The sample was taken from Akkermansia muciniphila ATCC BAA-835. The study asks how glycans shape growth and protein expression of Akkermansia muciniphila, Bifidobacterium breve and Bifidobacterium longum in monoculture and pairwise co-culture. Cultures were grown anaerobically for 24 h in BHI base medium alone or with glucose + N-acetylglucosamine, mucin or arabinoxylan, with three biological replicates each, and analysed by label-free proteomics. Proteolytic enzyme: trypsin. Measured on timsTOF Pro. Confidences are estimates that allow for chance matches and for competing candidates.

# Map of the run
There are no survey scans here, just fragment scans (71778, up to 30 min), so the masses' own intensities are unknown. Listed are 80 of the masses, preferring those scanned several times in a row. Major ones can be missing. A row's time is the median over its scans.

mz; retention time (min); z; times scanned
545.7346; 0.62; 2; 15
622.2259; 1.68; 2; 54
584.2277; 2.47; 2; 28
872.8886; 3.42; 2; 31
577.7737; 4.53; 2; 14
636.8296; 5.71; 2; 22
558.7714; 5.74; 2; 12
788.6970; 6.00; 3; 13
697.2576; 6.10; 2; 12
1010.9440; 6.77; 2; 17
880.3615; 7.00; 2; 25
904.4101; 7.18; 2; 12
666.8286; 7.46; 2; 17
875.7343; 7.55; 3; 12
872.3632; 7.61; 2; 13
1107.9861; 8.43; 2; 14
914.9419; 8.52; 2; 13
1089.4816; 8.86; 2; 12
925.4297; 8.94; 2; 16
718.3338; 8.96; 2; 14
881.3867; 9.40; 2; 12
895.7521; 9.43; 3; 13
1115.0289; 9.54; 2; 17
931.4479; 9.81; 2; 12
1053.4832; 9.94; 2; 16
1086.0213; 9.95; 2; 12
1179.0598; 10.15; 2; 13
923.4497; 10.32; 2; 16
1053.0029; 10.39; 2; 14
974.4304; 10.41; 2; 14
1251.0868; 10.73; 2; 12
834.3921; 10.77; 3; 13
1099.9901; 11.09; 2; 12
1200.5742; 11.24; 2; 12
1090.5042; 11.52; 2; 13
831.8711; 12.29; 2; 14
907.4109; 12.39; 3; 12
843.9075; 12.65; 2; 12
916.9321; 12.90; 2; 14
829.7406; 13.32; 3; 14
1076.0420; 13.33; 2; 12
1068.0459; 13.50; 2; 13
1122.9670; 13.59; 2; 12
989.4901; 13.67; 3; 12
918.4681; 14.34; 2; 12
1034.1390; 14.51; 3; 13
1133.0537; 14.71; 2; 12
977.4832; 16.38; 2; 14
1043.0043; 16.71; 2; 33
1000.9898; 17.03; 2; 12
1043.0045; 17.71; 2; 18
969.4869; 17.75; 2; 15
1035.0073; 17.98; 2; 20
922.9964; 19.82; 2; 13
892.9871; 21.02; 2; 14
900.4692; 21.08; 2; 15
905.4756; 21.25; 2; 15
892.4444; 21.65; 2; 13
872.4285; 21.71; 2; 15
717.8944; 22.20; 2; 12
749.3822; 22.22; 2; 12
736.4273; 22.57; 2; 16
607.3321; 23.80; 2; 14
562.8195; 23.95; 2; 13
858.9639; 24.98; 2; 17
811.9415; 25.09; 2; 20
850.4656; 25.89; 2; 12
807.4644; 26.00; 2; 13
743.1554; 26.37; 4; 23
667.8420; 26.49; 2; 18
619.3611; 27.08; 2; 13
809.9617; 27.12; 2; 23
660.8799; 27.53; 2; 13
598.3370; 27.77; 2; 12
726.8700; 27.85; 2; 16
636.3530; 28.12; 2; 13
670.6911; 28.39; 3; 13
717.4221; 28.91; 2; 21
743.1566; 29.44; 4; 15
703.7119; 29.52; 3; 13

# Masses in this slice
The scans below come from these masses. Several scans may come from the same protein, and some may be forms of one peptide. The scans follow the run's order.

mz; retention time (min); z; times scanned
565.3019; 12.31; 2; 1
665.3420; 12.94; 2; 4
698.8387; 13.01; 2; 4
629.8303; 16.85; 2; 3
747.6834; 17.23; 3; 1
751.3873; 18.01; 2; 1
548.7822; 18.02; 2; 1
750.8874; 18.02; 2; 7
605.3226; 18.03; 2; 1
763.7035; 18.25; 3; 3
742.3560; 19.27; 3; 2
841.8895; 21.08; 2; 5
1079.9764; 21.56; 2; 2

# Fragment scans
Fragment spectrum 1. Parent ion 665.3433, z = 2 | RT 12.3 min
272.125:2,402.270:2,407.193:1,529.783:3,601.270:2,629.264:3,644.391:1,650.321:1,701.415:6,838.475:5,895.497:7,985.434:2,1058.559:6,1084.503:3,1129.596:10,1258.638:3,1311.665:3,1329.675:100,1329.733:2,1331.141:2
Rank 1: AEAYGHGLEGVVK
Match probability: 0.99
From: Alanine racemase (Amuc_1850, B2UN53)
Marked peaks:
402.27 y4
644.39 y6
701.42 y7
838.48 y8
895.50 y9
1058.56 y10
529.78 y10(2+)
1129.60 y11
1258.64 y12
272.13 b3
629.26 b6
985.43 b10
1084.50 b11
601.27 a6
1329.68 p

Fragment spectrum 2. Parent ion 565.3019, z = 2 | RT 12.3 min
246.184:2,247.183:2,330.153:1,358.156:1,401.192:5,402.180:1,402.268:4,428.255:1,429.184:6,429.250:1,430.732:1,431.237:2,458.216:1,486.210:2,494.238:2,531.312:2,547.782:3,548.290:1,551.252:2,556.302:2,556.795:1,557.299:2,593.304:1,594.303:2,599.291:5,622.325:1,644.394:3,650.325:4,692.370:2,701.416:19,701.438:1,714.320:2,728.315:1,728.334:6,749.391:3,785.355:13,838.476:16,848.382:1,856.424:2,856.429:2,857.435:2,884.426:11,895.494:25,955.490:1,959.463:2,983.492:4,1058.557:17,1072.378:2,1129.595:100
Compared with scan 1, this peptide measures about 200.08 Da lighter. The peaks in common include scan 1's y4, y6, y7, y8, y9 and y10. Shifted by that mass: that scan's b6 to 429.18 (b4 here), b10 to 785.36 (b8 here), b11 to 884.43 (b9 here).
Rank 1: AYGHGLEGVVK
Match probability: 0.99
From: Alanine racemase (Amuc_1850, B2UN53)
Marked peaks:
246.18 y2
402.27 y4
531.31 y5
644.39 y6
701.42 y7
838.48 y8
895.49 y9
1058.56 y10
429.18 b4
486.21 b5
599.29 b6
728.33 b7
785.36 b8
884.43 b9
983.49 b10
401.19 a4
458.22 a5
856.43 a9
556.30 p-18(2+)
556.80 p-17(2+)
1129.60 p
857.44 a9 iso1

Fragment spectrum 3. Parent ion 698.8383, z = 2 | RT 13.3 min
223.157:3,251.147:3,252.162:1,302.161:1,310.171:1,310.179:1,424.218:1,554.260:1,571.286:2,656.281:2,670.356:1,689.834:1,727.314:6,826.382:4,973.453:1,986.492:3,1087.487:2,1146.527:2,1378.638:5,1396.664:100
Rank 1: HLC(cam)SSAAVFNYK
Match probability: 0.99
From: Alanine racemase (Amuc_1850, B2UN53)
Marked peaks:
310.18 y2
424.22 y3
571.29 y4
670.36 y5
986.49 y9
1146.53 y10
251.15 b2
656.28 b6
727.31 b7
826.38 b8
973.45 b9
1087.49 b10
554.26 y4-17
223.16 a2
689.83 p-18(2+)
1396.66 p

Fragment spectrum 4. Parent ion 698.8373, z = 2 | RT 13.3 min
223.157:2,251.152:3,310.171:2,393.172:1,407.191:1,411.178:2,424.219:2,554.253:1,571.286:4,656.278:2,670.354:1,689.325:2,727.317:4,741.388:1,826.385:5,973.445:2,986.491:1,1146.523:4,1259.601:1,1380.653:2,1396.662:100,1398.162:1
Same precursor as scan 3 and at about the same time. Shared peaks include scan 3's b8, b9, y2, y3, y4, y5, y9 and y10.
Rank 1: HLC(cam)SSAAVFNYK
Match probability: 0.99
From: Alanine racemase (Amuc_1850, B2UN53)
Marked peaks:
310.17 y2
424.22 y3
571.29 y4
670.35 y5
741.39 y6
986.49 y9
1146.52 y10
1259.60 y11
251.15 b2
411.18 b3
656.28 b6
727.32 b7
826.39 b8
973.45 b9
407.19 y3-17
554.25 y4-17
393.17 b3-18
223.16 a2
1396.66 p

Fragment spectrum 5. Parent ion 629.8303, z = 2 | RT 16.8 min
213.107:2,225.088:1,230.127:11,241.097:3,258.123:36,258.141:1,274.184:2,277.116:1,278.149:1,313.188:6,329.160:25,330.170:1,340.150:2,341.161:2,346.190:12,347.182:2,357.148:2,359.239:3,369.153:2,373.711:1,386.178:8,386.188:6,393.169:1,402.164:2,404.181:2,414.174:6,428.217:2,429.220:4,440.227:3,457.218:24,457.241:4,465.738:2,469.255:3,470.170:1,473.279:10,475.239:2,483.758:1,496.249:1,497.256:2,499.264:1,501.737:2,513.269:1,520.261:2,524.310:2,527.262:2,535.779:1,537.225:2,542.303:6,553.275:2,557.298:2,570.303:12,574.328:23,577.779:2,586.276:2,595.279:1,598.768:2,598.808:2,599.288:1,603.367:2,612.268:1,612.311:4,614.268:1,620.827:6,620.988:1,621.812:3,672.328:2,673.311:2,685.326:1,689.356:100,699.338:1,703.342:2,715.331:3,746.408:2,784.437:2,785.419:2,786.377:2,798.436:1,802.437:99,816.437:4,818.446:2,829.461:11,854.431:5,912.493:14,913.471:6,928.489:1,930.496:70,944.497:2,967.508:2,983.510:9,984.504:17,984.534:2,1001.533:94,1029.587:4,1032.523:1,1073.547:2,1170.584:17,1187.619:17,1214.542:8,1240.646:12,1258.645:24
Rank 1: AWAQIDTNALR
Match probability: 0.99
From: Alanine racemase (Amuc_1850, B2UN53)
Marked peaks:
359.24 y3
473.28 y4
574.33 y5
689.36 y6
802.44 y7
930.50 y8
1001.53 y9
1187.62 y10
258.12 b2
329.16 b3
457.22 b4
570.30 b5
685.33 b6
786.38 b7
557.30 y5-17
672.33 y6-17
785.42 y7-17
912.49 y8-18
913.47 y8-17
457.24 y8-17(2+)
984.50 y9-17
1170.58 y10-17
553.28 b5-17
230.13 a2
429.22 a4
542.30 a5
620.83 p-18(2+)
1258.65 p
313.19 int AQI
386.18 int WAQ
402.16 int DTNA
499.26 int WAQI

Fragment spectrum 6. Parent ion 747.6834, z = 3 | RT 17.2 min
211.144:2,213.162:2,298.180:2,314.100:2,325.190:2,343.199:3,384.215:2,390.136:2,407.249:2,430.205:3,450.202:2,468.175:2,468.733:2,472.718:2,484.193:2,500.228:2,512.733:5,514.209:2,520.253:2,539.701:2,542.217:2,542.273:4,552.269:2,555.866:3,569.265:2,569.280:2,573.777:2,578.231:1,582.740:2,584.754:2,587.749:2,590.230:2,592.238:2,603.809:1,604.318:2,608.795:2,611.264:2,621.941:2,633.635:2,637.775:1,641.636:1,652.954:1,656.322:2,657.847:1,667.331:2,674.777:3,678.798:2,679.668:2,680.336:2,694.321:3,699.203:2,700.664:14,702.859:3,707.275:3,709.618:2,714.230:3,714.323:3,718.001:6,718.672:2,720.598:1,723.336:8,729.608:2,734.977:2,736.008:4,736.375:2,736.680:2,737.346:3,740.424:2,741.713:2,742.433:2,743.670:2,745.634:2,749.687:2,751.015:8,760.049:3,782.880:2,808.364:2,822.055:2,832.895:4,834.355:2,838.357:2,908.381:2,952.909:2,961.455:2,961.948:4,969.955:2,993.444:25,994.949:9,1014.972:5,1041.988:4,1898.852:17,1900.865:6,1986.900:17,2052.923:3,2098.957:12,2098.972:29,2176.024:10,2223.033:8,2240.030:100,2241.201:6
Rank 1: AALSSM(ox)EEAEHFNSLGALYGK
Match probability: 0.90
From: Alanine racemase (Amuc_1850, B2UN53)
Marked peaks:
603.81 y11(2+)
832.90 y15(2+)
1898.85 y17
993.44 y18(2+)
2098.97 y19
343.20 b4
325.19 b4-18
808.36 b15-18(2+)

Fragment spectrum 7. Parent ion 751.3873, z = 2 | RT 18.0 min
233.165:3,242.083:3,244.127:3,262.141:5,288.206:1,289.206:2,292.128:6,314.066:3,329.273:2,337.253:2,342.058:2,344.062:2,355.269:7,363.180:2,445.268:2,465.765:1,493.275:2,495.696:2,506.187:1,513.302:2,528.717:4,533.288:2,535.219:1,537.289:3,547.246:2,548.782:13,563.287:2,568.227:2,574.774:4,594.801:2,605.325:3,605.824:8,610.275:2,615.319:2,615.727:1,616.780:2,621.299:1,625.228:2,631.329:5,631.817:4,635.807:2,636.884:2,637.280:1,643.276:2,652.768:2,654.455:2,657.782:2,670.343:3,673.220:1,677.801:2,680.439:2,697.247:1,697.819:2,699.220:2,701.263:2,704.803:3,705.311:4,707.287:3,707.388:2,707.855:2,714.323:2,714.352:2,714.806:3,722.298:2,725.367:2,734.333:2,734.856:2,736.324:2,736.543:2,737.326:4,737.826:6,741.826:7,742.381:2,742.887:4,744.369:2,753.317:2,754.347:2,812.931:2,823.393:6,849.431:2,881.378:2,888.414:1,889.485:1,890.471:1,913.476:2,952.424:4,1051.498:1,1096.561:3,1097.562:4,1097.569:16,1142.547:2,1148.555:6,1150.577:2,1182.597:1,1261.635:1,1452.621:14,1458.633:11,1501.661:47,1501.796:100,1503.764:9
Rank 1: SGFLPSELHGLTDK selected as M+1
Match probability: 0.35
From: Alanine racemase (Amuc_1850, B2UN53), if the peptide is right
Marked peaks:
262.14 y2
363.18 y3
533.29 y5
670.34 y6
1096.56 y10
548.78 y10(2+)
605.33 y11(2+)
292.13 b3
244.13 y2-18
742.38 p-17(2+)
605.82 y11(2+) iso1
742.89 p-17(2+) iso1
1097.56 y10 iso1
1097.57 y10 iso1

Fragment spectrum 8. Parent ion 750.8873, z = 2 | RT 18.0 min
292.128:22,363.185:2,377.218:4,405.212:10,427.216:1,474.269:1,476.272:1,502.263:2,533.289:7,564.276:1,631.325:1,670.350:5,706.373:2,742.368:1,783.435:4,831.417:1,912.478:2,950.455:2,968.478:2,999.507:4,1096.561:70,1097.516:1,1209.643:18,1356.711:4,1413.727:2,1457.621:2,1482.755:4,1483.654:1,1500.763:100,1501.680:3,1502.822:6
Rank 1: SGFLPSELHGLTDK
Match probability: 0.99
From: Alanine racemase (Amuc_1850, B2UN53)
Marked peaks:
363.19 y3
476.27 y4
533.29 y5
670.35 y6
783.44 y7
912.48 y8
999.51 y9
1096.56 y10
1209.64 y11
1356.71 y12
1413.73 y13
292.13 b3
405.21 b4
502.26 b5
831.42 b8
968.48 b9
377.22 a4
474.27 a5
742.37 p-17(2+)
1500.76 p
427.22 int LPSE
564.28 int PSELH

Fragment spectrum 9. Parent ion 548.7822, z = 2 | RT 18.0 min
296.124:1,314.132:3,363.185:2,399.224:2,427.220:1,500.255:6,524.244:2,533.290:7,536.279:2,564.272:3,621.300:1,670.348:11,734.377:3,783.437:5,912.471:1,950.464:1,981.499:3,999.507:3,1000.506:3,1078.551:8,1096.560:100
Relative to scan 8, this peptide measures about 404.21 Da lighter. Shared peaks include scan 8's y3, y5, y6, y7, y8 and y9. Shifted by that mass: that scan's b9 to 564.27 (b5 here).
Rank 1: PSELHGLTDK
Match probability: 0.99
From: Alanine racemase (Amuc_1850, B2UN53)
Marked peaks:
363.19 y3
533.29 y5
670.35 y6
783.44 y7
912.47 y8
999.51 y9
500.26 y9(2+)
314.13 b3
427.22 b4
564.27 b5
621.30 b6
734.38 b7
950.46 b9
981.50 y9-18
296.12 b3-18
399.22 a4
536.28 a5
1096.56 p
1000.51 y9 iso1

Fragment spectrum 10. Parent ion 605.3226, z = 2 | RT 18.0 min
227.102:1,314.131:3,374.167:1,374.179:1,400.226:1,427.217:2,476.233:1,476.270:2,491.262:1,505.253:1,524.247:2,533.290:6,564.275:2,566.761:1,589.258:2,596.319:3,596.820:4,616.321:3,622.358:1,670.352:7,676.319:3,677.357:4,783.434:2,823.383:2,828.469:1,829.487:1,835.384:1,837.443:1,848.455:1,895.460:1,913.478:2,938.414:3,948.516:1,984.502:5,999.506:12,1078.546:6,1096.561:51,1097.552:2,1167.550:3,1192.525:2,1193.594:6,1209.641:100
Relative to scan 9, the neutral mass is about 113.08 Da heavier. Recurring here: scan 9's y5, y6, y7 and y9. Moved by the same mass: that scan's b3 to 427.22 (b4 here), b5 to 677.36 (b6 here), y3 to 476.27 (y4 here).
Rank 1: LPSELHGLTDK
Match probability: 0.99
From: Alanine racemase (Amuc_1850, B2UN53)
Marked peaks:
476.27 y4
533.29 y5
670.35 y6
783.43 y7
999.51 y9
1096.56 y10
427.22 b4
677.36 b6
948.52 b9
895.46 y8-17
1078.55 y10-18
596.32 p-18(2+)
596.82 p-17(2+)
1209.64 p
314.13 int PSE
564.28 int PSELH

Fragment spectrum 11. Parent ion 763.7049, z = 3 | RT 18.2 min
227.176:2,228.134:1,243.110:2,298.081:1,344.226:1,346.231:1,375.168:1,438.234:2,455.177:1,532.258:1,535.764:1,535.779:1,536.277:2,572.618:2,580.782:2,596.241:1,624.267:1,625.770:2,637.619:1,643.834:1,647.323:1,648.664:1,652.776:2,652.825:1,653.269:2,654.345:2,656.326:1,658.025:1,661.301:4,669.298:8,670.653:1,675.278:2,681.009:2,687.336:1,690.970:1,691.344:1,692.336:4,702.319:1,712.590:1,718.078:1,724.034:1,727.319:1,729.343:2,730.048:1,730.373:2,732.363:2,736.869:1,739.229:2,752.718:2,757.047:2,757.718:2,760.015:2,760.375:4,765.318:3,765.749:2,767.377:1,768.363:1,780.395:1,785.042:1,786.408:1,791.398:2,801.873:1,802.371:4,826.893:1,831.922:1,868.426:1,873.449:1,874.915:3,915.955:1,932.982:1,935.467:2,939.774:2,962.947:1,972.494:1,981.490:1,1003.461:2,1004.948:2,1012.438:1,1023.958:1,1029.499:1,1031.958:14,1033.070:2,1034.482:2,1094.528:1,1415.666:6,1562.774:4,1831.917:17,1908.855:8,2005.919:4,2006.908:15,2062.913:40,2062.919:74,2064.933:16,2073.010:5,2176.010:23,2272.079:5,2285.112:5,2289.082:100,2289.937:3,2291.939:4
Rank 1: ILGPC(cam)FEGEREEIVQNGWR
Match probability: 0.45
From: Alanine racemase (Amuc_1850, B2UN53), if the peptide is right
Marked peaks:
532.26 y4
643.83 y10(2+)
736.87 y12(2+)
874.92 y14(2+)
1908.86 y15
2005.92 y16
2062.92 y17
1031.96 y17(2+)
2176.01 y18
227.18 b2
1003.46 b9
757.72 p-18(3+)
2289.08 p

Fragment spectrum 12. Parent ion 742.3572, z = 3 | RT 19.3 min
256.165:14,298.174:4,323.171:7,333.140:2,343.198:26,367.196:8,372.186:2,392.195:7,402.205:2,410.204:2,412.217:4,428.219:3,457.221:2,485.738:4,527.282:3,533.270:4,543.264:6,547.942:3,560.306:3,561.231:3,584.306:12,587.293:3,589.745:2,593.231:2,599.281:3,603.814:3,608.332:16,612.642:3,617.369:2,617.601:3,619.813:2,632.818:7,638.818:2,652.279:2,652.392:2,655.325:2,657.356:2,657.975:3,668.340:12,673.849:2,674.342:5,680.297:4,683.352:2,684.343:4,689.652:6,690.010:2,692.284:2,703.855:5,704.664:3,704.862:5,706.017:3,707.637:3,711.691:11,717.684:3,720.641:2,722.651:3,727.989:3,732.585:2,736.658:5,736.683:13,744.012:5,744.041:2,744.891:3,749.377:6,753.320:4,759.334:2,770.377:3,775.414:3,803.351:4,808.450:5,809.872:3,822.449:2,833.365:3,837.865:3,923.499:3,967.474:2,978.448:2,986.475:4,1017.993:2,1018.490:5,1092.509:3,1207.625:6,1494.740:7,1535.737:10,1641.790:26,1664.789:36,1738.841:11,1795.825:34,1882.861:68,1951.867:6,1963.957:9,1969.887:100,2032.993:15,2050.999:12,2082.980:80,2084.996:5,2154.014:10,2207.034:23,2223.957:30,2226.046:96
Against scan 6, this peptide measures about 15.98 Da lighter. Shared peaks include that scan's b4 and y11(2+). Moved by the same mass: that scan's y17 to 1882.86, y19 to 2082.98.
Rank 1: AALSSMEEAEHFNSLGALYGK
Match probability: 0.99
From: Alanine racemase (Amuc_1850, B2UN53)
Marked peaks:
367.20 y3
608.33 y6
808.45 y8
603.81 y11(2+)
668.34 y12(2+)
703.86 y13(2+)
1535.74 y14
1664.79 y15
1795.83 y16
1882.86 y17
1969.89 y18
2082.98 y19
2154.01 y20
256.17 b3
343.20 b4
652.28 b12(2+)
837.87 b16(2+)
1951.87 y18-18
412.22 b5-18
543.26 b6-18
736.68 p-17(3+)
372.19 int NSLG

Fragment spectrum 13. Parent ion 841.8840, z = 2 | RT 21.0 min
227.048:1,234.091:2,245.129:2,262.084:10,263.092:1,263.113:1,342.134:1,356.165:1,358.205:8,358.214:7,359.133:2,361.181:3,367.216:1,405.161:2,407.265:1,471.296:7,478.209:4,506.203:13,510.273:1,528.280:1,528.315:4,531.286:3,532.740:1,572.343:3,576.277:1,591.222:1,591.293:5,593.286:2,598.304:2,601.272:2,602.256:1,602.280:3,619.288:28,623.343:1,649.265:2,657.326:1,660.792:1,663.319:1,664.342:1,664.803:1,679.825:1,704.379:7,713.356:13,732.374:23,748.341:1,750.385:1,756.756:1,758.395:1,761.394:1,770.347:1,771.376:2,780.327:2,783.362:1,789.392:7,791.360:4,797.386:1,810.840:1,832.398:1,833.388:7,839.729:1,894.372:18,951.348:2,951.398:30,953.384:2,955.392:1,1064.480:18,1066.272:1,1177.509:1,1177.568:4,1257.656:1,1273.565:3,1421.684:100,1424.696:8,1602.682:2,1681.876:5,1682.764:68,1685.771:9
Rank 1: TC(cam)PFILGPC(cam)FEGER
Match probability: 0.99
From: Alanine racemase (Amuc_1850, B2UN53)
Marked peaks:
361.18 y3
894.37 y7
951.40 y8
1064.48 y9
532.74 y9(2+)
1177.57 y10
1421.68 y12
791.36 y13(2+)
262.08 b2
359.13 b3
506.20 b4
619.29 b5
732.37 b6
789.39 b7
601.27 b5-18
771.38 b7-18
234.09 a2
478.21 a4
591.29 a5
704.38 a6
761.39 a7
1682.76 p
245.13 int PF
358.21 int PFI
471.30 int PFIL
528.32 int PFILG
591.22 int PC(cam)FEG

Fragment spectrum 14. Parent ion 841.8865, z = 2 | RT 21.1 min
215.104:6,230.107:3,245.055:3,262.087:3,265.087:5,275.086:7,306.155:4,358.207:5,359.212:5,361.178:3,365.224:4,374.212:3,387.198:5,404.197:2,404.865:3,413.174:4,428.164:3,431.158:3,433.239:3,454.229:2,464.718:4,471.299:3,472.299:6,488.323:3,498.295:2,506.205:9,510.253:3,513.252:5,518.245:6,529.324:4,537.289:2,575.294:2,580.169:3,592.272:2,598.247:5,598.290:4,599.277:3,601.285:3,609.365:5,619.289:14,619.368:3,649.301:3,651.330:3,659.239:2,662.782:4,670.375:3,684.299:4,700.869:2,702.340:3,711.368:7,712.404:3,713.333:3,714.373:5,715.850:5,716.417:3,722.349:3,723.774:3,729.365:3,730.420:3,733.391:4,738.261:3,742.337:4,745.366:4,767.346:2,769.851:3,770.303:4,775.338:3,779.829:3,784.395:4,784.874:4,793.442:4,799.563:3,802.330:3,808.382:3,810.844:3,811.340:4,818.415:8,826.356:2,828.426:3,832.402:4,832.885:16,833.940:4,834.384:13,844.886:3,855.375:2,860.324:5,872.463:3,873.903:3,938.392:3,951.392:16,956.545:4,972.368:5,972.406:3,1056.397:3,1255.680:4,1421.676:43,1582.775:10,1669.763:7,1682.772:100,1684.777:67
Same precursor as scan 13 and at about the same time. Recurring here: scan 13's b2, b4, b5, y3, y8 and y12.
Rank 1: TC(cam)PFILGPC(cam)FEGER
Match probability: 0.90
From: Alanine racemase (Amuc_1850, B2UN53)
Marked peaks:
361.18 y3
951.39 y8
1421.68 y12
262.09 b2
506.21 b4
619.29 b5
702.34 y12-18(2+)
601.29 b5-18
714.37 b6-18
832.89 p-18(2+)

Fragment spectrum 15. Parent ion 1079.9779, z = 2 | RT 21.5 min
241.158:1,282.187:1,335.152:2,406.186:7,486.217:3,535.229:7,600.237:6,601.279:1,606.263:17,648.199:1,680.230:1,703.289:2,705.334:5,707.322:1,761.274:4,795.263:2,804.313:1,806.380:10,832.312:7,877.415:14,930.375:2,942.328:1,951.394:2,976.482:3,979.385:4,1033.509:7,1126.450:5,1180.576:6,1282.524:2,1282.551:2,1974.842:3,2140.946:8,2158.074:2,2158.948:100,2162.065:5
Rank 1: ALDGEDC(cam)AFFGVATVAEAC(cam)R
Match probability: 0.99
From: Alanine racemase (Amuc_1850, B2UN53)
Marked peaks:
335.15 y2
406.19 y3
535.23 y4
606.26 y5
705.33 y6
806.38 y7
877.42 y8
976.48 y9
1033.51 y10
1180.58 y11
1974.84 y18
486.22 b5
761.27 b7
832.31 b8
979.39 b9
1126.45 b10
1282.55 b12
804.31 a8
2158.95 p

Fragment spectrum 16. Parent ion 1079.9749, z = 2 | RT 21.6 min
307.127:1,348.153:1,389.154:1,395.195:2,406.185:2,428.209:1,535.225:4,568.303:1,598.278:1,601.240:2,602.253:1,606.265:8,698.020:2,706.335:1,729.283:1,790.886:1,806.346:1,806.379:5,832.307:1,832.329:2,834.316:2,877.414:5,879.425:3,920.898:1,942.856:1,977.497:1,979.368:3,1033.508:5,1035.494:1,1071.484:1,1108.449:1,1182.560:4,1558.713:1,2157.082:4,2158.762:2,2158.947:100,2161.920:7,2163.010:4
Same precursor as scan 15 and at about the same time. Shared peaks include that scan's b8, b9, y3, y4, y5, y7, y8 and y10.
Rank 1: ALDGEDC(cam)AFFGVATVAEAC(cam)R
Match probability: 0.90
From: Alanine racemase (Amuc_1850, B2UN53)
Marked peaks:
406.19 y3
535.23 y4
606.27 y5
806.38 y7
877.41 y8
1033.51 y10
1558.71 y14
601.24 b6
832.31 b8
979.37 b9
389.15 y3-17
1108.45 b10-18
2158.95 p

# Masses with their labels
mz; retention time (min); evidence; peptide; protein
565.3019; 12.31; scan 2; AYGHGLEGVVK; Alanine racemase (B2UN53)
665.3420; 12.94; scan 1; AEAYGHGLEGVVK; Alanine racemase (B2UN53)
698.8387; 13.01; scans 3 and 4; HLC(cam)SSAAVFNYK; Alanine racemase (B2UN53)
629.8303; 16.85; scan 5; AWAQIDTNALR; Alanine racemase (B2UN53)
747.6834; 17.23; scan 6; AALSSM(ox)EEAEHFNSLGALYGK; Alanine racemase (B2UN53)
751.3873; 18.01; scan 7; SGFLPSELHGLTDK selected as M+1 (only a guess); Alanine racemase (B2UN53), if the peptide is right
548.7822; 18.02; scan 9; PSELHGLTDK; Alanine racemase (B2UN53)
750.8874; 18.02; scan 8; SGFLPSELHGLTDK; Alanine racemase (B2UN53)
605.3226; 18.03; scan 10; LPSELHGLTDK; Alanine racemase (B2UN53)
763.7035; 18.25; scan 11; ILGPC(cam)FEGEREEIVQNGWR (only a guess); Alanine racemase (B2UN53), if the peptide is right
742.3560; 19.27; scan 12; AALSSMEEAEHFNSLGALYGK; Alanine racemase (B2UN53)
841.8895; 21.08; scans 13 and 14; TC(cam)PFILGPC(cam)FEGER; Alanine racemase (B2UN53)
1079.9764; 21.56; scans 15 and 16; ALDGEDC(cam)AFFGVATVAEAC(cam)R; Alanine racemase (B2UN53)

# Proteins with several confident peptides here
- Scans 1, 2, 3, 4, 5, 6, 8, 9, 10, 12, 13, 14, 15 and 16: 10 peptides of Alanine racemase (Amuc_1850, B2UN53). These scans cover residues 9-19, 40-72, 80-93, 103-123, 138-151 and 201-212 of its 367 residues. Scans 7 and 11 may belong here too.